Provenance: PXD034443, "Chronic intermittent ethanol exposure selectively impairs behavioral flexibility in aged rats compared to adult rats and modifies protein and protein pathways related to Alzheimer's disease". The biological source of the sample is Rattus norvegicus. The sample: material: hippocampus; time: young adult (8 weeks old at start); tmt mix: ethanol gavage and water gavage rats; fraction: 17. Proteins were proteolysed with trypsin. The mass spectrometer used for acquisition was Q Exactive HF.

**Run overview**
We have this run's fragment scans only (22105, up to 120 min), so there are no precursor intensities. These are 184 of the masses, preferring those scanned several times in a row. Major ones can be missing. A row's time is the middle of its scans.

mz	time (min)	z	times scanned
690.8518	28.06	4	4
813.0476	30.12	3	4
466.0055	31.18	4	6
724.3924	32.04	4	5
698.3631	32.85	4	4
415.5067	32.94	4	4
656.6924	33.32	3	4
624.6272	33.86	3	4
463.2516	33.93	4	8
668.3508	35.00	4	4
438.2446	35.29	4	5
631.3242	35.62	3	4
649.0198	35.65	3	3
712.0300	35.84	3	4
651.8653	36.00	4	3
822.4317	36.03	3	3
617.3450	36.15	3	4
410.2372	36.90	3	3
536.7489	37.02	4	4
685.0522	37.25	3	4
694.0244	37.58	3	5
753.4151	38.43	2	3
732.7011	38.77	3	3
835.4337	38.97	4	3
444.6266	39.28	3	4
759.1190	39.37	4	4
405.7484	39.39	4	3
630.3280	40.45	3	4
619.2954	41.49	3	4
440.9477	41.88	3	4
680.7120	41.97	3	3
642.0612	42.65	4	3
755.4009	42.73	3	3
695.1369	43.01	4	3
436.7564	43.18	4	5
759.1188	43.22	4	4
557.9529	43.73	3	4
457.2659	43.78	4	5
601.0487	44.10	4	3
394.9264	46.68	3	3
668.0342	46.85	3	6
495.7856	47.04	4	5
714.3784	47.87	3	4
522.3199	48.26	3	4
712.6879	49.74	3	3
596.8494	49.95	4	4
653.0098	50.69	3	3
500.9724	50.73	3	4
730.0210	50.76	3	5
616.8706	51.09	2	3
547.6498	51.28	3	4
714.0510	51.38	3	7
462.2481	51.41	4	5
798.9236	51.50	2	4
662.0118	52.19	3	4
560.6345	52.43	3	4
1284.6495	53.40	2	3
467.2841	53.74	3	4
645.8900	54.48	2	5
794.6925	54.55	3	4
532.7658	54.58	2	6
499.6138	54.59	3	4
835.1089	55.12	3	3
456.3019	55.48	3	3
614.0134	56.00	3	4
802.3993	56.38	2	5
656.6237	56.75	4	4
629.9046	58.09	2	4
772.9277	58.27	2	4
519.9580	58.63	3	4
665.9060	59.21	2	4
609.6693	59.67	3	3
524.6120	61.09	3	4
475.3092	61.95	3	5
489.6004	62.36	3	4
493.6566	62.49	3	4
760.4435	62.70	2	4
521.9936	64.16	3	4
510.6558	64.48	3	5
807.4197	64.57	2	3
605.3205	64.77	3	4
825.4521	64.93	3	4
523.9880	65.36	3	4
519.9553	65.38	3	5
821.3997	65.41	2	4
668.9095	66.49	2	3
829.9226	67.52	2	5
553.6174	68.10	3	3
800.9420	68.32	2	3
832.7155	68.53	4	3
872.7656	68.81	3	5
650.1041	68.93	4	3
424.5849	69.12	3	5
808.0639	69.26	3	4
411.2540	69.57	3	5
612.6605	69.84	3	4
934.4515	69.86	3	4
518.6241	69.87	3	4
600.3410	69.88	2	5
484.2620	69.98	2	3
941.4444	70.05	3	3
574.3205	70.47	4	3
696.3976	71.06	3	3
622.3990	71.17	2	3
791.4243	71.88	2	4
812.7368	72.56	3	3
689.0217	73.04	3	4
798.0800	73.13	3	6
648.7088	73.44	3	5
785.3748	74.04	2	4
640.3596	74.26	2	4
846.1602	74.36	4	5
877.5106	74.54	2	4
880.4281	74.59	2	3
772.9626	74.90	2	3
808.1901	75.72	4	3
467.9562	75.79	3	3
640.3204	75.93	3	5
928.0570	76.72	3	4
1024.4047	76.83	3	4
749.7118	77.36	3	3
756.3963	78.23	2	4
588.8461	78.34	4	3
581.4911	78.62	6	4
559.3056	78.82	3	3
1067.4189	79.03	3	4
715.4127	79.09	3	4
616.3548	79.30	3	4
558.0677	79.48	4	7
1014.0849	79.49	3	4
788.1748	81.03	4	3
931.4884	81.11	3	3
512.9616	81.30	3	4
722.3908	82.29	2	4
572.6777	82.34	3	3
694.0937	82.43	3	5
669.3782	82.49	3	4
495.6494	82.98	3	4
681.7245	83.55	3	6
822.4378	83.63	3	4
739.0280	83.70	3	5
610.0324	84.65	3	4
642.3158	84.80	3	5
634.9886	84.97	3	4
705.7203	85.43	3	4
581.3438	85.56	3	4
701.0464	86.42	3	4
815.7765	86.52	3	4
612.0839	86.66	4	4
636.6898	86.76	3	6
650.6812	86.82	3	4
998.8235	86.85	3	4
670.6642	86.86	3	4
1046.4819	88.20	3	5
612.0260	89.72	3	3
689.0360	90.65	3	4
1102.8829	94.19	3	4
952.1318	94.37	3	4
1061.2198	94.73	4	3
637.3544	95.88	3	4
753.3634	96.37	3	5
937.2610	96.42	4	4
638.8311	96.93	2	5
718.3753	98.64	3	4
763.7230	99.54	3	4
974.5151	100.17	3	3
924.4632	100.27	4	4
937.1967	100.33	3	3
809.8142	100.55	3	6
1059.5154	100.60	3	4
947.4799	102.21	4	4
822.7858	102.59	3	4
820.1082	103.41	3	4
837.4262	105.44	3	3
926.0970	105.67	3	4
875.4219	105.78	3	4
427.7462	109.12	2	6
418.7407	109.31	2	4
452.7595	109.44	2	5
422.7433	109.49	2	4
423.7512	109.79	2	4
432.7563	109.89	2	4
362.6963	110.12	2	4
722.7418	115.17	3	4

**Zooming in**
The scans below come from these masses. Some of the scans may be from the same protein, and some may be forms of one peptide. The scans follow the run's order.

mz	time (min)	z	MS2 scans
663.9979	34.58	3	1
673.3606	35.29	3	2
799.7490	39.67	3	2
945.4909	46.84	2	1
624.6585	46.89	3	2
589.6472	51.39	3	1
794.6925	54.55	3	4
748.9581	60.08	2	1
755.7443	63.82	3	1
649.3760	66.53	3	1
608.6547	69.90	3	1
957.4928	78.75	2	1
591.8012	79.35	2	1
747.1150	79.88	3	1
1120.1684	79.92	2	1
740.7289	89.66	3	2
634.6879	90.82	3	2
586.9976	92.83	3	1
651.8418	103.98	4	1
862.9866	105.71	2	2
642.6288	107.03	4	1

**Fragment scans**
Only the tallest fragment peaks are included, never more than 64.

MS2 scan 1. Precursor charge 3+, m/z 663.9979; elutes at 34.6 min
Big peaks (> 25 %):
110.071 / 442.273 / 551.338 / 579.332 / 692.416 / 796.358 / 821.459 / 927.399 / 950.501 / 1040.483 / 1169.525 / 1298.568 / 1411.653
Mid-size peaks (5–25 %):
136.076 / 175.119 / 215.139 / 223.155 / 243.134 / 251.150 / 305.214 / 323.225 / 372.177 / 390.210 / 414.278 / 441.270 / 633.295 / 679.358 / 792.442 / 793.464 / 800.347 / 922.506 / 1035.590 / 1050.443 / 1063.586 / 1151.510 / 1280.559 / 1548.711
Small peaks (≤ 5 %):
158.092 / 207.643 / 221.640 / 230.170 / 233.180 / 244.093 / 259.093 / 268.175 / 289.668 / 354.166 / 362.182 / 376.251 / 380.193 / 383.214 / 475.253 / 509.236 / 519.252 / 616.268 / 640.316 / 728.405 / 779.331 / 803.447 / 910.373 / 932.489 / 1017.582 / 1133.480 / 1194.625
ID: [+304.2071]-HHLEEIMYNENTR [confident, 99%]
Protein: GATOR complex protein NPRL3 (Nprl3, A0A8I6AV56)
Fragment matches: {"110.071": "Imm-H", "136.076": "Imm-Y", "158.092": "y1-NH3", "175.119": "y1", "215.139": "internal LE-CO", "221.640": "b1 2+", "223.155": "internal HL-CO", "243.134": "internal LE", "244.093": "internal NE", "251.150": "internal HL", "259.093": "internal EE", "305.214": "intact tag", "354.166": "internal LEE-H2O", "362.182": "internal HLE-H2O", "372.177": "internal LEE", "380.193": "internal HLE", "390.210": "y3", "414.278": "a1", "442.273": "b1", "509.236": "internal HLEE", "519.252": "y4", "551.338": "a2", "579.332": "b2", "616.268": "y5-NH3", "633.295": "y5", "692.416": "b3", "779.331": "y6-NH3", "793.464": "a4", "796.358": "y6", "803.447": "b4-H2O", "821.459": "b4", "910.373": "y7-NH3", "922.506": "a5", "927.399": "y7", "932.489": "b5-H2O", "950.501": "b5", "1035.590": "a6", "1040.483": "y8", "1063.586": "b6", "1151.510": "y9-H2O", "1169.525": "y9", "1194.625": "b7", "1280.559": "y10-H2O", "1298.568": "y10", "1411.653": "y11", "1548.711": "y12"}

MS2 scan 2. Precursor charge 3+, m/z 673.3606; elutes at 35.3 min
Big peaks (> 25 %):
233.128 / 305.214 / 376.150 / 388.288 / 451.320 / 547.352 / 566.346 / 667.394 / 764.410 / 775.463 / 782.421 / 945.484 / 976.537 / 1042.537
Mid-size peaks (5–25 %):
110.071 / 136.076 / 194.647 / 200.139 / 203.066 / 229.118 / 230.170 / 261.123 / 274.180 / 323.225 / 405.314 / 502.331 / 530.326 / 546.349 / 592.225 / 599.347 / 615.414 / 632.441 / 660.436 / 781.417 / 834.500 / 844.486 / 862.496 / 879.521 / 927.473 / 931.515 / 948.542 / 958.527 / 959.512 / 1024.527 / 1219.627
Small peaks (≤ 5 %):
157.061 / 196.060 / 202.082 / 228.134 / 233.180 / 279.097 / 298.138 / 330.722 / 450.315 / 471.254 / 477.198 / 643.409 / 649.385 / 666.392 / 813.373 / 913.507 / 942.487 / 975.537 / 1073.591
ID: K[+304.2071]NIDSNPYDTDK[+304.2071] [tentative, 60%] or [+304.2071]-KNIDSNPYDTDK[+304.2071] [tentative, 40%]
Protein: Vesicle-fusing ATPase (Nsf, Q9QUL6)
Fragment matches (first sequence): {"136.076": "Imm-Y", "200.139": "internal NI-CO", "202.082": "internal SN", "203.066": "internal DS", "228.134": "internal NI", "229.118": "internal ID", "233.128": "internal PY-CO", "261.123": "internal PY", "274.180": "b2 2+", "279.097": "internal YD", "305.214": "intact tag", "330.722": "b3 2+", "376.150": "internal PYD", "405.314": "a1", "451.320": "y1", "477.198": "internal PYDT", "530.326": "b2-NH3", "547.352": "b2", "566.346": "y2", "592.225": "internal PYDTD", "632.441": "a3", "643.409": "b3-NH3", "649.385": "y3-H2O", "660.436": "b3", "667.394": "y3", "764.410": "y4-H2O", "775.463": "b4", "782.421": "y4", "834.500": "a5", "844.486": "b5-H2O", "862.496": "b5", "927.473": "y5-H2O", "945.484": "y5", "948.542": "a6", "958.527": "b6-H2O", "959.512": "b6-NH3", "976.537": "b6", "1024.527": "y6-H2O", "1042.537": "y6", "1073.591": "b7", "1219.627": "b8-NH3"}

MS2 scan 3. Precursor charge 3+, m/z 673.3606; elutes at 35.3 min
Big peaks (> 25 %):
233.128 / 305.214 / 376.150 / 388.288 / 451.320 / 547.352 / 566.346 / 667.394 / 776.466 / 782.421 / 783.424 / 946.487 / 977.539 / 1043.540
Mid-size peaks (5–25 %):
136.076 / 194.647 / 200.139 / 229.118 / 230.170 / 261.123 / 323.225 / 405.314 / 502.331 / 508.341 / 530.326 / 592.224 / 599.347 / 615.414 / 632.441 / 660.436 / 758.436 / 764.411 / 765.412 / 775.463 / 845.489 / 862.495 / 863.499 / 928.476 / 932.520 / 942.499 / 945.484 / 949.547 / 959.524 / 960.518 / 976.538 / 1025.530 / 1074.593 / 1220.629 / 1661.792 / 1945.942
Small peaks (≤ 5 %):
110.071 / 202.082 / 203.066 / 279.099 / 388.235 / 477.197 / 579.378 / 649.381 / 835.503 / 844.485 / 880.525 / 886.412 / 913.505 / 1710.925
ID: K[+304.2071]NIDSNPYDTDK[+304.2071] [fairly confident, 90%] or [+304.2071]-KNIDSNPYDTDK[+304.2071] [doubtful, 5%]
Protein: Vesicle-fusing ATPase (Nsf, Q9QUL6)
Fragment matches (first sequence): {"136.076": "Imm-Y", "202.082": "internal SN", "203.066": "internal DS", "229.118": "internal ID", "233.128": "internal PY-CO", "261.123": "internal PY", "279.099": "internal YD", "305.214": "intact tag", "376.150": "internal PYD", "388.235": "b4 2+", "405.314": "a1", "451.320": "y1", "477.197": "internal PYDT", "530.326": "b2-NH3", "547.352": "b2", "566.346": "y2", "592.224": "internal PYDTD", "632.441": "a3", "649.381": "y3-H2O", "660.436": "b3", "667.394": "y3", "758.436": "b4-NH3", "764.411": "y4-H2O", "775.463": "b4", "782.421": "y4", "844.485": "b5-H2O", "862.495": "b5", "945.484": "y5", "976.538": "b6"}

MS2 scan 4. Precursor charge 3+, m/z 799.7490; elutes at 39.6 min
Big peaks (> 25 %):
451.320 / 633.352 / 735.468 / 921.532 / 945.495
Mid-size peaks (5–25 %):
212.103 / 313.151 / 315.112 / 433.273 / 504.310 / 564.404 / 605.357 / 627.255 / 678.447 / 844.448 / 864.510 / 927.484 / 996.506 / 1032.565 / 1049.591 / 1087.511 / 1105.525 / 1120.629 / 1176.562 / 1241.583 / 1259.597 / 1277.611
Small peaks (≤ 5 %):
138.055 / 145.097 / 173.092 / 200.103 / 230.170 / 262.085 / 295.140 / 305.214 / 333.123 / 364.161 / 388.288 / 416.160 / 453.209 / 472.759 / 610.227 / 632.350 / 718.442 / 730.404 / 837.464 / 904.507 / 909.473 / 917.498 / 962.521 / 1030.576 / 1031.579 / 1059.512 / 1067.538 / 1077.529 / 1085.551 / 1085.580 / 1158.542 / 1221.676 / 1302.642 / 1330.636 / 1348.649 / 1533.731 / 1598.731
ID: [+304.2071]-QAEPNTC[+57.0215]ATAQGEGNIK[+304.2071] [confident, 99%]
Protein: Receptor-type tyrosine-protein phosphatase-like N (Ptprn, Q63259)
Fragment matches: {"145.097": "internal AT-CO", "173.092": "internal AT", "200.103": "internal AQ", "212.103": "internal PN", "262.085": "internal TC[+57.0215]", "295.140": "internal PNT-H2O", "305.214": "intact tag", "313.151": "internal PNT", "315.112": "internal TC[+57.0215]A-H2O", "333.123": "internal TC[+57.0215]A", "433.273": "b1", "451.320": "y1", "504.310": "b2", "564.404": "y2", "605.357": "a3", "633.352": "b3", "678.447": "y3", "718.442": "y4-NH3", "730.404": "b4", "735.468": "y4", "844.448": "b5", "864.510": "y5", "904.507": "y6-NH3", "917.498": "a6", "921.532": "y6", "927.484": "b6-H2O", "945.495": "b6", "1031.579": "y7-H2O", "1032.565": "y7-NH3", "1049.591": "y7", "1077.529": "a7", "1087.511": "b7-H2O", "1105.525": "b7", "1120.629": "y8", "1176.562": "b8", "1221.676": "y9", "1259.597": "b9-H2O", "1277.611": "b9", "1330.636": "b10-H2O", "1348.649": "b10", "1533.731": "b12"}

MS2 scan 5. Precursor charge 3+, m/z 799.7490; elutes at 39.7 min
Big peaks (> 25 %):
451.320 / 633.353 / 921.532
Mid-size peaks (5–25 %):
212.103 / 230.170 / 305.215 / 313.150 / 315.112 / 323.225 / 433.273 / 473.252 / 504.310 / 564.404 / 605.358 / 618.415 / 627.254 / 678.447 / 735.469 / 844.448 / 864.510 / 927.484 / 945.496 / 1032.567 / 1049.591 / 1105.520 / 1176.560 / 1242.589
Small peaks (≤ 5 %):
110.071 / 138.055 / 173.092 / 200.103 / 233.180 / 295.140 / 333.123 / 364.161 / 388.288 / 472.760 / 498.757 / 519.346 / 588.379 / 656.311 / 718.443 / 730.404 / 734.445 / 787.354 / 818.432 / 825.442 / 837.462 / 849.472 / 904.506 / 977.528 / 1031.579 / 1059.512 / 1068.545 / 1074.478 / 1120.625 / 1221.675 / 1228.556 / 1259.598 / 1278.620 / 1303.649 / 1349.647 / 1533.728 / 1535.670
The same precursor as scan 4 and at about the same time. Shared peaks include scan 4's y2, y3, y4, y5, y6, y7, y8 and y9.
ID: [+304.2071]-QAEPNTC[+57.0215]ATAQGEGNIK[+304.2071] [confident, 99%]
Protein: Receptor-type tyrosine-protein phosphatase-like N (Ptprn, Q63259)
Fragment matches: {"173.092": "internal AT", "200.103": "internal AQ", "212.103": "internal PN", "295.140": "internal PNT-H2O", "305.215": "intact tag", "313.150": "internal PNT", "315.112": "internal TC[+57.0215]A-H2O", "333.123": "internal TC[+57.0215]A", "433.273": "b1", "451.320": "y1", "504.310": "b2", "564.404": "y2", "605.358": "a3", "633.353": "b3", "678.447": "y3", "718.443": "y4-NH3", "730.404": "b4", "735.469": "y4", "844.448": "b5", "864.510": "y5", "904.506": "y6-NH3", "921.532": "y6", "927.484": "b6-H2O", "945.496": "b6", "1031.579": "y7-H2O", "1032.567": "y7-NH3", "1049.591": "y7", "1105.520": "b7", "1120.625": "y8", "1176.560": "b8", "1221.675": "y9", "1259.598": "b9-H2O", "1533.728": "b12"}

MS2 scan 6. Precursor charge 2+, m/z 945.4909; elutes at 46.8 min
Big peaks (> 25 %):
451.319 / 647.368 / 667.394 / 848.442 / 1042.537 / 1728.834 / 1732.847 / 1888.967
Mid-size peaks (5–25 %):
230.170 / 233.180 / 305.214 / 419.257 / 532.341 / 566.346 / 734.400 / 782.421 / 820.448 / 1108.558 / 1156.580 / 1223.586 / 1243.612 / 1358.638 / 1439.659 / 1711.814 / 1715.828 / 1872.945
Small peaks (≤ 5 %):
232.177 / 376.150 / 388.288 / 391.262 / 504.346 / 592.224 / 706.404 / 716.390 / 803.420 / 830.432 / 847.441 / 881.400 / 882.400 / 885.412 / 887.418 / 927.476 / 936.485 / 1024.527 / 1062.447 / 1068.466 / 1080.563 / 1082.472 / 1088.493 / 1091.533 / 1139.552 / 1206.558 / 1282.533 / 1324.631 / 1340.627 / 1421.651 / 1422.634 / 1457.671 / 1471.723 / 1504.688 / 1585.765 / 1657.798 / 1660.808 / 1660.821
Relative to scan 3, the neutral mass is about 128.09 Da lighter. Recurring here: scan 3's y1, y2, y3 and y4. Moved by the same mass: scan 3's b2 to 419.257 (b1 here), b3 to 532.341 (b2 here), b4 to 647.368 (b3 here), b5 to 734.400 (b4 here), b6 to 848.442 (b5 here).
ID: [+304.2071]-NIDSNPYDTDK[+304.2071] [confident, 99%]
Protein: Vesicle-fusing ATPase (Nsf, Q9QUL6)
Fragment matches: {"305.214": "intact tag", "376.150": "internal PYD", "391.262": "a1", "419.257": "b1", "451.319": "y1", "504.346": "a2", "532.341": "b2", "566.346": "y2", "592.224": "internal PYDTD", "647.368": "b3", "667.394": "y3", "706.404": "a4", "716.390": "b4-H2O", "734.400": "b4", "782.421": "y4", "820.448": "a5", "830.432": "b5-H2O", "848.442": "b5", "927.476": "b6-H2O", "936.485": "precursor-H2O 2+", "1024.527": "y6-H2O", "1042.537": "y6", "1080.563": "a7", "1091.533": "b7-NH3", "1108.558": "b7", "1139.552": "y7-NH3", "1156.580": "y7", "1206.558": "b8-NH3", "1223.586": "b8", "1243.612": "y8", "1324.631": "b9", "1340.627": "y9-H2O", "1358.638": "y9", "1421.651": "b10-H2O", "1422.634": "b10-NH3", "1439.659": "b10", "1471.723": "y10"}

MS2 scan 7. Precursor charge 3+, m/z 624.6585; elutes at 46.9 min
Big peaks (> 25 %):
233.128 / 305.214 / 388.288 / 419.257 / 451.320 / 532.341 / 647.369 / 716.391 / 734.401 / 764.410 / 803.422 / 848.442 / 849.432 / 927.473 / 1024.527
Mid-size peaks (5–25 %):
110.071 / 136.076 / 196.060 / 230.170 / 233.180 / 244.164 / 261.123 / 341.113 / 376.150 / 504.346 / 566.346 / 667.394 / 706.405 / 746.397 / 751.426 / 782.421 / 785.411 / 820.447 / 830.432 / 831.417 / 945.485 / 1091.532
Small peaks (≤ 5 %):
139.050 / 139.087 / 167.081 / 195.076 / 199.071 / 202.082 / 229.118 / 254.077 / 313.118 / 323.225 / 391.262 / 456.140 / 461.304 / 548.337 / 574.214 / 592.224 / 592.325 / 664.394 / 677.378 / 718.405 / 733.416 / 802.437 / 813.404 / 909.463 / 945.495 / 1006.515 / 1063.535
Against scan 6, this peptide measures about 18.01 Da lighter. The peaks in common include that scan's b1, b2, b3, b4, b5, y1, y2 and y3. Shifted by that mass: scan 6's y4 to 764.410, y6 to 1024.527.
ID: [+304.2071]-NIDSNPYD[-18.0106]TDK[+304.2071] [fairly confident, 90%]
Protein: Vesicle-fusing ATPase (Nsf, Q9QUL6)
Fragment matches: {"136.076": "Imm-Y", "199.071": "internal D[-18.0106]T", "202.082": "internal SN", "229.118": "internal ID", "233.128": "internal PY-CO", "261.123": "internal PY", "305.214": "intact tag", "391.262": "a1", "419.257": "b1", "451.320": "y1", "504.346": "a2", "532.341": "b2", "548.337": "y2-H2O", "566.346": "y2", "574.214": "internal PYD[-18.0106]TD", "647.369": "b3", "667.394": "y3", "706.405": "a4", "716.391": "b4-H2O", "734.401": "b4", "746.397": "y4-H2O", "764.410": "y4", "820.447": "a5", "830.432": "b5-H2O", "831.417": "b5-NH3", "848.442": "b5", "909.463": "y5-H2O", "927.473": "y5", "945.495": "b6", "1006.515": "y6-H2O", "1024.527": "y6", "1091.532": "b7-NH3"}

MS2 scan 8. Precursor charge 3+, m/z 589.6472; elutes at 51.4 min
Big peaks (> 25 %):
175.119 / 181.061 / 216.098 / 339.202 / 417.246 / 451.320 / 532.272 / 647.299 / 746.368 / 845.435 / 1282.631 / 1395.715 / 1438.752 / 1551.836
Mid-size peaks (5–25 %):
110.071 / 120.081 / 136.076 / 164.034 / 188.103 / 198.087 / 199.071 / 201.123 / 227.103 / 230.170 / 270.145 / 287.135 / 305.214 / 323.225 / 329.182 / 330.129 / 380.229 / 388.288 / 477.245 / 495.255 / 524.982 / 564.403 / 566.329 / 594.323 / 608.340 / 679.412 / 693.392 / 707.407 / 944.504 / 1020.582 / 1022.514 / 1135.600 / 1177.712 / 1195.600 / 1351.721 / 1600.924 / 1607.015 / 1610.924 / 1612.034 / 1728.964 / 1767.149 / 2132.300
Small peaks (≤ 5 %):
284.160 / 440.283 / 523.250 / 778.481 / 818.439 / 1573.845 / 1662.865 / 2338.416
ID: [+304.2071]-SQLSCVVVDDIER [confident, 99%]
Protein: Vesicle-fusing ATPase (Nsf, Q9QUL6)
Fragment matches: {"175.119": "y1", "287.135": "y2-NH3", "305.214": "intact tag", "329.182": "internal QLS", "330.129": "internal VDD", "417.246": "y3", "532.272": "y4", "647.299": "y5", "746.368": "y6", "845.435": "y7", "944.504": "y8"}

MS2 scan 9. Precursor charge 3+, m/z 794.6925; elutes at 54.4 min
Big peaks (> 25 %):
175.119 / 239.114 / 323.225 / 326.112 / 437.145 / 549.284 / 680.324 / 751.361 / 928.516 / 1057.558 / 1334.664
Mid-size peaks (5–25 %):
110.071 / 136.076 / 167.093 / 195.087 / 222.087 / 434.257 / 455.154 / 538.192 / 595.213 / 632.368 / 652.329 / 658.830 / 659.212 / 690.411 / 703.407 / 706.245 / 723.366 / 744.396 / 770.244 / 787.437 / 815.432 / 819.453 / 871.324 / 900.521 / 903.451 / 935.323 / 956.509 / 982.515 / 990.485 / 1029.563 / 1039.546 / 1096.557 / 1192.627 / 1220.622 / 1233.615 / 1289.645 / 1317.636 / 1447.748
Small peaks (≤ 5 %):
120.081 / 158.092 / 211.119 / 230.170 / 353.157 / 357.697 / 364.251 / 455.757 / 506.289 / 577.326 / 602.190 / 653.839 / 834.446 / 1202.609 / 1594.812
ID: [+304.2071]-THNSALEYNIFEGM[+15.9949]EC[+47.9847]R [fairly confident, 90%]
Protein: Dihydropyrimidinase-related protein 2 (Dpysl2, P47942)
Fragment matches: {"110.071": "Imm-H", "120.081": "Imm-F", "136.076": "Imm-Y", "158.092": "y1-NH3", "175.119": "y1", "326.112": "y2", "437.145": "y3-H2O", "455.154": "y3", "455.757": "b6-H2O 2+", "538.192": "y4-CH4SO", "595.213": "y5-CH4SO", "602.190": "y4", "658.830": "b9-H2O 2+", "659.212": "y5", "744.396": "b4", "770.244": "y6-H2O", "787.437": "a5", "815.432": "b5", "871.324": "y7-CH4SO", "900.521": "a6", "928.516": "b6", "935.323": "y7", "1029.563": "a7", "1039.546": "b7-H2O", "1057.558": "b7", "1192.627": "a8", "1202.609": "b8-H2O", "1220.622": "b8", "1317.636": "b9-NH3", "1334.664": "b9", "1447.748": "b10", "1594.812": "b11"}

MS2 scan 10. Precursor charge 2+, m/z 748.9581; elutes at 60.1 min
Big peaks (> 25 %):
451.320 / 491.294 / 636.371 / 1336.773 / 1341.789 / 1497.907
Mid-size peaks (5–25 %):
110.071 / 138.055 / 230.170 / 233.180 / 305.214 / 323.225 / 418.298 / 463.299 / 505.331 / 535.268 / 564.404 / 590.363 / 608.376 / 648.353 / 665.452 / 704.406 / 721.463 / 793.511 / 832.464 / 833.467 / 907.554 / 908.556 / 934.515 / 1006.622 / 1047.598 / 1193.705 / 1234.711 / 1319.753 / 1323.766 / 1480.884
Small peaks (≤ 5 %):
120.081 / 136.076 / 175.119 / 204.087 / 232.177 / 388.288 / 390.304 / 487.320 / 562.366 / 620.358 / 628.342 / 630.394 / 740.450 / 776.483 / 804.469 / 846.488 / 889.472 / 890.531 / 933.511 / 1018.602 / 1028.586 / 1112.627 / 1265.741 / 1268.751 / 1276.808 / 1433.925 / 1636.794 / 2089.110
ID: [+304.2071]-WVNQTLK[+304.2071] [confident, 99%]
Protein: Plastin 1 (Pls1, A0A0G2QC04)
Fragment matches: {"305.214": "intact tag", "451.320": "y1", "463.299": "a1", "491.294": "b1", "562.366": "a2", "564.404": "y2", "590.363": "b2", "665.452": "y3", "704.406": "b3", "740.450": "precursor-NH3 2+", "776.483": "y4-NH3", "793.511": "y4", "804.469": "a4", "832.464": "b4", "890.531": "y5-NH3", "907.554": "y5", "933.511": "b5", "1006.622": "y6", "1028.586": "b6-H2O"}

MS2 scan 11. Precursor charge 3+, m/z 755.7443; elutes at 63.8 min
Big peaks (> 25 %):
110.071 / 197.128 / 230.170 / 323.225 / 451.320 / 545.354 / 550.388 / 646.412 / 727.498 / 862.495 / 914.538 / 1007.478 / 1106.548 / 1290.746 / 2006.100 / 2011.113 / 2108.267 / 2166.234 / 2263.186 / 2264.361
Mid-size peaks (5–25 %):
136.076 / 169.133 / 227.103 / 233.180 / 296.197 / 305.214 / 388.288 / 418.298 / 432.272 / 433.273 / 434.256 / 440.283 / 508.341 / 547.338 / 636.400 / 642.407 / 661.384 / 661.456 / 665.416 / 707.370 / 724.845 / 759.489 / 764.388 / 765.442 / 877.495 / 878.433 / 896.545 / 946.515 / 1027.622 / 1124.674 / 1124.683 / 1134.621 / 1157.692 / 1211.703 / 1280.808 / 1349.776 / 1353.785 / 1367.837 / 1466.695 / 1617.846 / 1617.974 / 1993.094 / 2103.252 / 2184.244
ID: [+304.2071]-ELC[+57.0215]GNEVPVVPEQGK[+304.2071] selected as M+2 [fairly confident, 90%]
Protein: Alpha-2-macroglobulin (A2m, P06238)
Fragment matches: {"296.197": "internal VPV", "305.214": "intact tag", "434.256": "b1", "451.320": "y1", "508.341": "y2", "547.338": "b2", "636.400": "y3", "707.370": "b3", "764.388": "b4", "765.442": "y4", "862.495": "y5", "878.433": "b5", "1007.478": "b6", "1106.548": "b7", "1157.692": "y8"}

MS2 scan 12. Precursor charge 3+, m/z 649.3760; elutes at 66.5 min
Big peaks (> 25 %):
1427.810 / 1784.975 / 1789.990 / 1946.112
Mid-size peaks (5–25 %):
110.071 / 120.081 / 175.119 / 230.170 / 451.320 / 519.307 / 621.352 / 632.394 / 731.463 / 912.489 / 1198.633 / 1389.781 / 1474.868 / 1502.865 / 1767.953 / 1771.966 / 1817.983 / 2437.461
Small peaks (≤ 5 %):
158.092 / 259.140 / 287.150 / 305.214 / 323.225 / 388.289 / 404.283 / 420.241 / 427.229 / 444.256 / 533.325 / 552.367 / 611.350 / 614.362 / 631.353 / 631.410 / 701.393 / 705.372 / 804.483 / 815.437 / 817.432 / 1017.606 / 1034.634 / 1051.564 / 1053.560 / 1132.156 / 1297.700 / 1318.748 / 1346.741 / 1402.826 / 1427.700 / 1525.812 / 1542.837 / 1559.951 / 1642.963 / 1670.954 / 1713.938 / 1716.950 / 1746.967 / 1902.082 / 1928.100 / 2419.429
ID: [+304.2071]-VDLVFRPNSGLPATR [confident, 99%]
Protein: Alpha-2-macroglobulin (A2m, P06238)
Fragment matches: {"120.081": "Imm-F", "158.092": "y1-NH3", "175.119": "y1", "259.140": "y2-NH3", "305.214": "intact tag", "404.283": "b1", "427.229": "y4-NH3", "444.256": "y4", "519.307": "b2", "614.362": "y6", "632.394": "b3", "701.393": "y7", "731.463": "b4", "815.437": "y8", "912.489": "y9", "1017.606": "b6-NH3", "1034.634": "b6", "1051.564": "y10-NH3", "1198.633": "y11-NH3", "1297.700": "y12-NH3", "1389.781": "b10", "1427.810": "y13", "1474.868": "a11", "1502.865": "b11", "1525.812": "y14-NH3", "1542.837": "y14", "1642.963": "a13", "1670.954": "b13", "1946.112": "precursor"}

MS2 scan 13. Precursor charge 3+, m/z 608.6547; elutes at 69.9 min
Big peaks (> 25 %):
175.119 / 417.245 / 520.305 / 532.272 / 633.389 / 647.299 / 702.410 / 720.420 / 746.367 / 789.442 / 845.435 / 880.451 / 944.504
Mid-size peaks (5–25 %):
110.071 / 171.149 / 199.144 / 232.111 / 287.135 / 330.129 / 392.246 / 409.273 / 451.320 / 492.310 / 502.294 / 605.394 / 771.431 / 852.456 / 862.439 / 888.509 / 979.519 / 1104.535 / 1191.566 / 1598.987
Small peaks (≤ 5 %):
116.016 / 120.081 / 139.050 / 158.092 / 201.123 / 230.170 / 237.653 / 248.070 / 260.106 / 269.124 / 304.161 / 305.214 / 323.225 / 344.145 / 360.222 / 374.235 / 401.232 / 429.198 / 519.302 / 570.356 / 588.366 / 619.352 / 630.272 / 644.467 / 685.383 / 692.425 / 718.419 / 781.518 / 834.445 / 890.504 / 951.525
Relative to scan 8, this peptide measures about 57.02 Da heavier. Shared peaks include scan 8's y1, y3, y4, y5, y6, y7 and y8.
ID: [+304.2071]-SQLSC[+57.0215]VVVDDIER [confident, 99%]
Protein: Vesicle-fusing ATPase (Nsf, Q9QUL6)
Fragment matches: {"158.092": "y1-NH3", "171.149": "internal VV-CO", "175.119": "y1", "199.144": "internal VV", "201.123": "internal LS", "232.111": "internal C[+57.0215]V-CO", "248.070": "internal SC[+57.0215]", "260.106": "internal C[+57.0215]V", "287.135": "y2-NH3", "304.161": "y2", "305.214": "intact tag", "330.129": "internal VDD", "344.145": "internal DDI", "392.246": "b1", "417.245": "y3", "429.198": "internal VVDD", "492.310": "a2", "502.294": "b2-H2O", "520.305": "b2", "532.272": "y4", "605.394": "a3", "630.272": "y5-NH3", "633.389": "b3", "647.299": "y5", "692.425": "a4", "702.410": "b4-H2O", "720.420": "b4", "746.367": "y6", "845.435": "y7", "852.456": "a5", "862.439": "b5-H2O", "880.451": "b5", "944.504": "y8", "951.525": "a6", "979.519": "b6", "1104.535": "y9", "1191.566": "y10"}

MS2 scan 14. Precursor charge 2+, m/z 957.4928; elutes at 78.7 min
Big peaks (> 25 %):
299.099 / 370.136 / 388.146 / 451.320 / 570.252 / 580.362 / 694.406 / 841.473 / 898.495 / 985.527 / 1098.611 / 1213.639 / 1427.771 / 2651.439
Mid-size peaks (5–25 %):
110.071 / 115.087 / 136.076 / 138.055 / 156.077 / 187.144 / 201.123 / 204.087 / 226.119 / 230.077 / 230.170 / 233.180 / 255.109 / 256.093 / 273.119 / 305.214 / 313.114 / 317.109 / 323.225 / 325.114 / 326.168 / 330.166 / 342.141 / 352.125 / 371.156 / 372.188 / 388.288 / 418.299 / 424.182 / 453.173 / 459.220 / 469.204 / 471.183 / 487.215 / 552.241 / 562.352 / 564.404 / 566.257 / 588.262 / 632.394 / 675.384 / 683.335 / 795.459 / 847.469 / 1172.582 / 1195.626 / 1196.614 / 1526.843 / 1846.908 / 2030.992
ID: DGGSAVTIDLSGFNEK[+304.2071] [confident, 99%]
Protein: Plastin 1 (Pls1, A0A0G2QC04)
Fragment matches: {"201.123": "internal VT", "230.077": "b3", "273.119": "internal GGSA", "299.099": "b4-H2O", "305.214": "intact tag", "317.109": "b4", "330.166": "internal TID", "370.136": "b5-H2O", "388.146": "b5", "451.320": "y1", "459.220": "a6", "469.204": "b6-H2O", "487.215": "b6", "562.352": "y2-H2O", "570.252": "b7-H2O", "580.362": "y2", "588.262": "b7", "683.335": "b8-H2O", "694.406": "y3", "841.473": "y4", "898.495": "y5", "985.527": "y6", "1098.611": "y7", "1195.626": "y8-H2O", "1196.614": "y8-NH3", "1213.639": "y8", "1427.771": "y10", "1526.843": "y11"}

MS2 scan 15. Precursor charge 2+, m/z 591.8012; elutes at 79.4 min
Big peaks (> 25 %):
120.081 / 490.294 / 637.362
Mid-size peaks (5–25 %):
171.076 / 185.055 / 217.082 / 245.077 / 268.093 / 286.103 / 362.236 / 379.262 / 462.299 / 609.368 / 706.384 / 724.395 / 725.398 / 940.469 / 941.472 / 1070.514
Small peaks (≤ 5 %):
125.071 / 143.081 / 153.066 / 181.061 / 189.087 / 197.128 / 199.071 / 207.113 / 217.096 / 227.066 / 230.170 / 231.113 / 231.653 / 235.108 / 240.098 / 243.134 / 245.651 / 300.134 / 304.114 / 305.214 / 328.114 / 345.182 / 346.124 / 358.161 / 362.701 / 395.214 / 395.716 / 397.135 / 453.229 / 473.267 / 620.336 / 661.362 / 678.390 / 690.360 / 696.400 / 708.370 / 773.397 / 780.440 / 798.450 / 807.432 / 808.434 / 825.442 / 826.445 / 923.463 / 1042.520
ID: no confident match

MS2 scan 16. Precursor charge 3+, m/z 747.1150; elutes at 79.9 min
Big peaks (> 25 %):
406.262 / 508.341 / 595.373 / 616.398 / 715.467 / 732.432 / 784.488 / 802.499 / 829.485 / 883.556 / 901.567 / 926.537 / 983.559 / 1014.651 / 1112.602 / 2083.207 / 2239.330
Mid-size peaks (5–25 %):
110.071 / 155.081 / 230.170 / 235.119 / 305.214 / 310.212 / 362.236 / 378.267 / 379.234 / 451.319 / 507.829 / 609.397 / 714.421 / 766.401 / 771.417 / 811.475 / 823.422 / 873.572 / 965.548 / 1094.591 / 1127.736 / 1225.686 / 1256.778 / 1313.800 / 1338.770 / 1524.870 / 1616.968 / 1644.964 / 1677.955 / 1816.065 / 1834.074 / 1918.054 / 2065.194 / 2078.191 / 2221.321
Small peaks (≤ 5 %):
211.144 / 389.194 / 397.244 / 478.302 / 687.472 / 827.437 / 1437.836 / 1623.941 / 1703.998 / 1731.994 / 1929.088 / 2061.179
ID: [+304.2071]-TPLVSVLLEGPPHSGK[+304.2071] [confident, 99%]
Protein: Vesicle-fusing ATPase (Nsf, Q9QUL6)
Fragment matches: {"110.071": "Imm-H", "155.081": "internal GP", "211.144": "internal PL", "235.119": "internal PH", "305.214": "intact tag", "310.212": "internal PLV", "378.267": "a1", "389.194": "internal GPPH", "397.244": "internal PLVS", "406.262": "b1", "451.319": "y1", "508.341": "y2", "595.373": "y3", "609.397": "internal PLVSVL", "616.398": "b3", "687.472": "a4", "714.421": "y4-H2O", "715.467": "b4", "732.432": "y4", "784.488": "b5-H2O", "802.499": "b5", "811.475": "y5-H2O", "829.485": "y5", "873.572": "a6", "883.556": "b6-H2O", "901.567": "b6", "926.537": "y6", "965.548": "y7-H2O", "983.559": "y7", "1014.651": "b7", "1094.591": "y8-H2O", "1112.602": "y8", "1127.736": "b8", "1225.686": "y9", "1256.778": "b9", "1313.800": "b10", "1338.770": "y10", "1437.836": "y11", "1524.870": "y12", "1616.968": "a13", "1623.941": "y13", "1644.964": "b13", "1703.998": "a14", "1731.994": "b14", "1816.065": "y15-H2O", "1834.074": "y15", "2239.330": "precursor"}

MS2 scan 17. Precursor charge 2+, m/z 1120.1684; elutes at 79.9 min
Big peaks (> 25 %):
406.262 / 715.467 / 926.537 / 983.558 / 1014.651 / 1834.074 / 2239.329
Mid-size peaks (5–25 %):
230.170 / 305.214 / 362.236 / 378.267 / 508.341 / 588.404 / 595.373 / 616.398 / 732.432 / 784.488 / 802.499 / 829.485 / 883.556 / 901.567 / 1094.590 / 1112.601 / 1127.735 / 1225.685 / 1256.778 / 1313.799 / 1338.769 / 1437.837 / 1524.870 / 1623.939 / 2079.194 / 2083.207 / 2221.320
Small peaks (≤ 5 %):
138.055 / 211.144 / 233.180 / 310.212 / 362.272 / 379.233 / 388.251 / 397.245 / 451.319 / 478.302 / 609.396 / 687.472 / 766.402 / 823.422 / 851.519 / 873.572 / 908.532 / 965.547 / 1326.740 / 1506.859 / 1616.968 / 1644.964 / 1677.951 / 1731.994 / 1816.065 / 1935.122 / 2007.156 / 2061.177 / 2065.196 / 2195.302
The same neutral mass as scan 16, at another charge and at about the same time. Recurring here: that scan's y7, y8, y9, y10, y11, y12, y13 and y15.
ID: [+304.2071]-TPLVSVLLEGPPHSGK[+304.2071] [confident, 99%]
Protein: Vesicle-fusing ATPase (Nsf, Q9QUL6)
Fragment matches: {"211.144": "internal PL", "305.214": "intact tag", "310.212": "internal PLV", "378.267": "a1", "397.245": "internal PLVS", "406.262": "b1", "451.319": "y1", "508.341": "y2", "588.404": "a3", "595.373": "y3", "609.396": "internal PLVSVL", "616.398": "b3", "687.472": "a4", "715.467": "b4", "732.432": "y4", "784.488": "b5-H2O", "802.499": "b5", "829.485": "y5", "873.572": "a6", "883.556": "b6-H2O", "901.567": "b6", "908.532": "y6-H2O", "926.537": "y6", "965.547": "y7-H2O", "983.558": "y7", "1014.651": "b7", "1094.590": "y8-H2O", "1112.601": "y8", "1127.735": "b8", "1225.685": "y9", "1256.778": "b9", "1313.799": "b10", "1338.769": "y10", "1437.837": "y11", "1506.859": "y12-H2O", "1524.870": "y12", "1616.968": "a13", "1623.939": "y13", "1644.964": "b13", "1731.994": "b14", "1816.065": "y15-H2O", "1834.074": "y15", "2239.329": "precursor"}

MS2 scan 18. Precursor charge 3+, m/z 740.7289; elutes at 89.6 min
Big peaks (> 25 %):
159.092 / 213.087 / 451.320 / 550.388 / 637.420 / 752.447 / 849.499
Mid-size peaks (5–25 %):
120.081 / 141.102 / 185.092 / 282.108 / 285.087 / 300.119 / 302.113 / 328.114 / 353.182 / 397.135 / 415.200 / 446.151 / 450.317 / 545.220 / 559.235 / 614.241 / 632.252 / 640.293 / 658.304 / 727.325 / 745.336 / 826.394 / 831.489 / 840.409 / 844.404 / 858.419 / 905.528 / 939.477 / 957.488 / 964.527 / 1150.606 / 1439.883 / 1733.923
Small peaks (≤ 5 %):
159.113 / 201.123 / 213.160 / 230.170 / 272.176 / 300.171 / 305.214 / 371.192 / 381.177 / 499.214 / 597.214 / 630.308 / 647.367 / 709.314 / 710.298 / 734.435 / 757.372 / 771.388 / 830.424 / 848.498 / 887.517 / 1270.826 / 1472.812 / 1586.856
ID: ISVGSDADLVIWDPDSVK[+304.2071] [confident, 99%]
Protein: Dihydropyrimidinase-related protein 2 (Dpysl2, P47942)
Fragment matches: {"159.092": "Imm-W", "185.092": "internal DP-CO", "201.123": "b2", "213.087": "internal DP", "213.160": "internal LV", "272.176": "internal IW-CO", "282.108": "internal PDS-H2O", "300.119": "internal PDS", "300.171": "internal IW", "302.113": "internal WD", "305.214": "intact tag", "328.114": "internal DPD", "415.200": "internal IWD", "451.320": "y1", "550.388": "y2", "630.308": "b7", "637.420": "y3", "727.325": "b8-H2O", "734.435": "y4-H2O", "745.336": "b8", "752.447": "y4", "830.424": "a9", "831.489": "y5-H2O", "840.409": "b9-H2O", "849.499": "y5", "858.419": "b9", "939.477": "b10-H2O", "957.488": "b10", "964.527": "y6", "1150.606": "y7"}

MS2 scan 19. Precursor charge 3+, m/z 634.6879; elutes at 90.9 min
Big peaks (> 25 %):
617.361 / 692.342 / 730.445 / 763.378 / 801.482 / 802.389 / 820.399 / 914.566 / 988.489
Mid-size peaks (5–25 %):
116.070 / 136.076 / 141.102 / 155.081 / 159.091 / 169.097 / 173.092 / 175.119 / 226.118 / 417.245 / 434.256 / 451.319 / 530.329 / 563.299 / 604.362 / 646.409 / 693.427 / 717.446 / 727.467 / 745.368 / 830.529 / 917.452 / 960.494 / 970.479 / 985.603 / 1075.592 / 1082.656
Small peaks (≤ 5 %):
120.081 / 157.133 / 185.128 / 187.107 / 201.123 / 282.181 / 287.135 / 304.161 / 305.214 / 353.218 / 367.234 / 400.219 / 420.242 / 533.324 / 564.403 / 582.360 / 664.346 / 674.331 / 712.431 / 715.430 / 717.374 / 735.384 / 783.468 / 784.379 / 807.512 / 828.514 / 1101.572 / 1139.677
ID: [+304.2071]-EEEAGPALALSLIER [confident, 99%]
Protein: 1-phosphatidylinositol 4,5-bisphosphate phosphodiesterase delta-1 (Plcd1, P10688)
Fragment matches: {"141.102": "internal PA-CO", "155.081": "internal GP", "157.133": "internal AL-CO", "169.097": "internal PA", "175.119": "y1", "185.128": "internal AL", "201.123": "internal LS", "226.118": "internal AGP", "282.181": "internal PAL", "287.135": "y2-NH3", "304.161": "y2", "305.214": "intact tag", "353.218": "internal PALA", "400.219": "y3-NH3", "417.245": "y3", "434.256": "b1", "530.329": "y4", "563.299": "b2", "617.361": "y5", "664.346": "a3", "674.331": "b3-H2O", "692.342": "b3", "712.431": "y6-H2O", "730.445": "y6", "735.384": "a4", "745.368": "b4-H2O", "763.378": "b4", "783.468": "y7-H2O", "801.482": "y7", "802.389": "b5-H2O", "820.399": "b5", "914.566": "y8", "917.452": "b6", "960.494": "a7", "970.479": "b7-H2O", "985.603": "y9", "988.489": "b7", "1082.656": "y10", "1101.572": "b8", "1139.677": "y11"}

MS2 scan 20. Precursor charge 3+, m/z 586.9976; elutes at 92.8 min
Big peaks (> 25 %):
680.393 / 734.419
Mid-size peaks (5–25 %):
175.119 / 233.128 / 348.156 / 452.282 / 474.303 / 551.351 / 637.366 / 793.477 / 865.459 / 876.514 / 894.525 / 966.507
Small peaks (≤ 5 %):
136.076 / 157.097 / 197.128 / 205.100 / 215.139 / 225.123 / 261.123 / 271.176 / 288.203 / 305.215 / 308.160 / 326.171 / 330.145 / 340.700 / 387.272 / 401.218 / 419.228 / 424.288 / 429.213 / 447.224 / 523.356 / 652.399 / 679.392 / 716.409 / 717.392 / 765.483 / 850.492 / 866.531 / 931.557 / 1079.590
ID: [+304.2071]-FVELTMPYSVIR [confident, 99%]
Protein: Alpha-2-macroglobulin (A2m, P06238) (or a close relative)
Fragment matches: {"136.076": "Imm-Y", "175.119": "y1", "197.128": "internal LT-H2O", "215.139": "internal LT", "233.128": "internal PY-CO", "261.123": "internal PY", "271.176": "y2-NH3", "288.203": "y2", "305.215": "intact tag", "330.145": "internal PYS-H2O", "348.156": "internal PYS", "387.272": "y3", "424.288": "a1", "447.224": "internal PYSV", "452.282": "b1", "474.303": "y4", "523.356": "a2", "551.351": "b2", "637.366": "y5", "652.399": "a3", "680.393": "b3", "716.409": "y6-H2O", "717.392": "y6-NH3", "734.419": "y6", "765.483": "a4", "793.477": "b4", "865.459": "y7", "866.531": "a5", "876.514": "b5-H2O", "894.525": "b5", "966.507": "y8", "1079.590": "y9"}

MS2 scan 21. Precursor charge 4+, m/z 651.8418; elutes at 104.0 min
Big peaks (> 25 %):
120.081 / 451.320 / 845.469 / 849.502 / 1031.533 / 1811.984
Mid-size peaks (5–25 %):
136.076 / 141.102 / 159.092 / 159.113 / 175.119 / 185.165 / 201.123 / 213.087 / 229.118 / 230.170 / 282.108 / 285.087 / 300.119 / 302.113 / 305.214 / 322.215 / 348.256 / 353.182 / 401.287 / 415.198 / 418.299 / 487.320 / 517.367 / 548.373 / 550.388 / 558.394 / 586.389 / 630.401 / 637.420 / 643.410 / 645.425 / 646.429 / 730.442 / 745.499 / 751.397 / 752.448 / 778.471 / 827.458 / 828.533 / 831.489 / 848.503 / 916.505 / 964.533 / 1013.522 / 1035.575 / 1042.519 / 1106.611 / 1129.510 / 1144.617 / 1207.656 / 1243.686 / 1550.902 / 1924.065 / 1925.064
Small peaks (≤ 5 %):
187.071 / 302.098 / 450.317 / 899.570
Against scan 18, this peptide measures about 384.17 Da heavier. Shared peaks include that scan's y1, y2, y3, y4, y5 and y6. Moved by the same mass: that scan's b8 to 1129.510.
ID: [+304.2071]-IS[+79.9663]VGSDADLVIWDPDSVK[+304.2071] [confident, 98%]
Protein: Dihydropyrimidinase-related protein 2 (Dpysl2, P47942)
Fragment matches: {"159.092": "Imm-W", "187.071": "internal DA", "201.123": "internal DL-CO", "213.087": "internal DP", "229.118": "internal DL", "282.108": "internal PDS-H2O", "300.119": "internal PDS", "302.098": "internal DAD", "302.113": "internal WD", "305.214": "intact tag", "415.198": "internal IWD", "418.299": "b1", "451.320": "y1", "487.320": "b2-H3PO4", "550.388": "y2", "586.389": "b3-H3PO4", "637.420": "y3", "643.410": "b4-H3PO4", "730.442": "b5-H3PO4", "752.448": "y4", "831.489": "y5-H2O", "845.469": "b6-H3PO4", "849.502": "y5", "916.505": "b7-H3PO4", "964.533": "y6", "1031.533": "b8-H3PO4", "1129.510": "b8", "1144.617": "b9-H3PO4", "1243.686": "b10-H3PO4"}

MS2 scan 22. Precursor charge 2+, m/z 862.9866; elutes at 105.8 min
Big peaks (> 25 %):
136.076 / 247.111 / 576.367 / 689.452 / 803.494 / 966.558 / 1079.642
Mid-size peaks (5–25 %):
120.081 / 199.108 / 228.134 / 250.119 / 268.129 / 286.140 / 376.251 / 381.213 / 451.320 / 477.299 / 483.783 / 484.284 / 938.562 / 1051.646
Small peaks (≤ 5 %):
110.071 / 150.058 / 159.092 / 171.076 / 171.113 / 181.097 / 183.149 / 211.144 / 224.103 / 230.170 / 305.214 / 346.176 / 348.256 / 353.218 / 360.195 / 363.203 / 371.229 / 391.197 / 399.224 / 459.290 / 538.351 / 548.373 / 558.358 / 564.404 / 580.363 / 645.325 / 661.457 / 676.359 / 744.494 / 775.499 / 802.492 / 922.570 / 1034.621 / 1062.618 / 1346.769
ID: [+304.2071]-ATVLNYLPTC[+57.0215]IR [fairly confident, 95%]
Protein: Alpha-2-macroglobulin (A2m, P06238)
Fragment matches: {"136.076": "Imm-Y", "171.113": "internal PT-CO", "181.097": "internal PT-H2O", "183.149": "internal LP-CO", "199.108": "internal PT", "211.144": "internal LP", "228.134": "internal LN", "305.214": "intact tag", "348.256": "a1", "376.251": "b1", "391.197": "internal LNY", "459.290": "b2-H2O", "477.299": "b2", "548.373": "a3", "558.358": "b3-H2O", "576.367": "b3", "661.457": "a4", "689.452": "b4", "775.499": "a5", "803.494": "b5", "938.562": "a6", "966.558": "b6", "1051.646": "a7", "1062.618": "b7-NH3", "1079.642": "b7"}

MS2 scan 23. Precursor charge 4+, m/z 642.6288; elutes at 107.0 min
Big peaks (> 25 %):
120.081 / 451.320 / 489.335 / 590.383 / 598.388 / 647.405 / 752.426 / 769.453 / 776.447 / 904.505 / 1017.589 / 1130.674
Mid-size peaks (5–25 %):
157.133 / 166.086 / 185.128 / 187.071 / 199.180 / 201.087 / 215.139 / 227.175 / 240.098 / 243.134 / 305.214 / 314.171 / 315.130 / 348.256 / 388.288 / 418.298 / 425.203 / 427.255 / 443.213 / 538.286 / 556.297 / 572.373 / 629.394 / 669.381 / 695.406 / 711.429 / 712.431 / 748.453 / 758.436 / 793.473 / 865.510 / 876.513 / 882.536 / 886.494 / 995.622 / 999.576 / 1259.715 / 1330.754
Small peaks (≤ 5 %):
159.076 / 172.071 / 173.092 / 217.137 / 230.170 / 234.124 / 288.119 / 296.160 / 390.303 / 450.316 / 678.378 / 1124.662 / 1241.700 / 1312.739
ID: [+304.2071]-IATGEQLLEALELLGNFK[+304.2071] [confident, 99%]
Protein: Vesicle-fusing ATPase (Nsf, Q9QUL6)
Fragment matches: {"120.081": "Imm-F", "157.133": "internal AL-CO", "159.076": "internal TG", "172.071": "internal GN", "173.092": "internal AT", "185.128": "internal AL", "187.071": "internal GE", "199.180": "internal LL-CO", "201.087": "internal EA", "215.139": "internal LE-CO", "227.175": "internal LL", "243.134": "internal LE", "288.119": "internal TGE", "296.160": "internal LEA-H2O", "305.214": "intact tag", "314.171": "internal LEA", "315.130": "internal GEQ", "390.303": "a1", "418.298": "b1", "427.255": "internal LLEA", "443.213": "internal EALE", "451.320": "y1", "489.335": "b2", "572.373": "b3-H2O", "590.383": "b3", "598.388": "y2", "629.394": "b4-H2O", "647.405": "b4", "695.406": "y3-NH3", "712.431": "y3", "748.453": "a5", "752.426": "y4-NH3", "758.436": "b5-H2O", "769.453": "y4", "776.447": "b5", "865.510": "y5-NH3", "876.513": "a6", "882.536": "y5", "886.494": "b6-H2O", "904.505": "b6", "995.622": "y6", "999.576": "b7-H2O", "1017.589": "b7", "1124.662": "y7", "1130.674": "b8", "1241.700": "b9-H2O", "1259.715": "b9", "1312.739": "b10-H2O", "1330.754": "b10"}

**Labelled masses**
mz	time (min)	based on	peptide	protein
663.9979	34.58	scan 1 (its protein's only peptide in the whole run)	[+304.2071]-HHLEEIMYNENTR	Nprl3 (rests on one peptide)
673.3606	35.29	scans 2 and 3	K[+304.2071]NIDSNPYDTDK[+304.2071] (site uncertain)	Nsf
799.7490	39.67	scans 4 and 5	[+304.2071]-QAEPNTC[+57.0215]ATAQGEGNIK[+304.2071]	Ptprn
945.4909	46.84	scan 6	[+304.2071]-NIDSNPYDTDK[+304.2071]	Nsf
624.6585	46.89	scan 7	[+304.2071]-NIDSNPYD[-18.0106]TDK[+304.2071]	Nsf
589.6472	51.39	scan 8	[+304.2071]-SQLSCVVVDDIER	Nsf
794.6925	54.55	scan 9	[+304.2071]-THNSALEYNIFEGM[+15.9949]EC[+47.9847]R	Dpysl2
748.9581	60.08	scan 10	[+304.2071]-WVNQTLK[+304.2071]	Pls1
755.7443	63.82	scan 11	[+304.2071]-ELC[+57.0215]GNEVPVVPEQGK[+304.2071] selected as M+2	A2m
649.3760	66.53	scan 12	[+304.2071]-VDLVFRPNSGLPATR	A2m
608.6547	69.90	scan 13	[+304.2071]-SQLSC[+57.0215]VVVDDIER	Nsf
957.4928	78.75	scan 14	DGGSAVTIDLSGFNEK[+304.2071]	Pls1
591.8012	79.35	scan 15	unknown	-
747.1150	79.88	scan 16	[+304.2071]-TPLVSVLLEGPPHSGK[+304.2071]	Nsf
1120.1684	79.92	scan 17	[+304.2071]-TPLVSVLLEGPPHSGK[+304.2071]	Nsf
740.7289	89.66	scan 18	ISVGSDADLVIWDPDSVK[+304.2071]	Dpysl2
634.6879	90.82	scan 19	[+304.2071]-EEEAGPALALSLIER	Plcd1
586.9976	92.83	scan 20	[+304.2071]-FVELTMPYSVIR	A2m (or a close relative)
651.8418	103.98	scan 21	[+304.2071]-IS[+79.9663]VGSDADLVIWDPDSVK[+304.2071]	Dpysl2
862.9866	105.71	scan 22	[+304.2071]-ATVLNYLPTC[+57.0215]IR	A2m
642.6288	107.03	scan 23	[+304.2071]-IATGEQLLEALELLGNFK[+304.2071]	Nsf

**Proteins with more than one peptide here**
- Scans 2, 3, 6, 7, 8, 13, 16, 17 and 23: 5 peptides of Vesicle-fusing ATPase (Nsf, Q9QUL6). These scans cover residues 105-116, 534-549, 595-607 and 670-687 of its 744 residues.
- Scans 9, 18 and 21: 2 peptides of Dihydropyrimidinase-related protein 2 (Dpysl2, P47942). These scans cover residues 401-418 and 424-440 of its 572 residues.
- Scans 10 and 14: 2 peptides of Plastin 1 (Pls1, A0A0G2QC04). These scans cover residues 315-330 and 533-539 of its 637 residues.
- Scans 11, 12, 20 and 22: 4 peptides of Alpha-2-macroglobulin (A2m, P06238). These scans cover residues 571-585, 791-802, 810-821 and 879-893 of its 1472 residues. 1 of the peptides could also come from a close relative.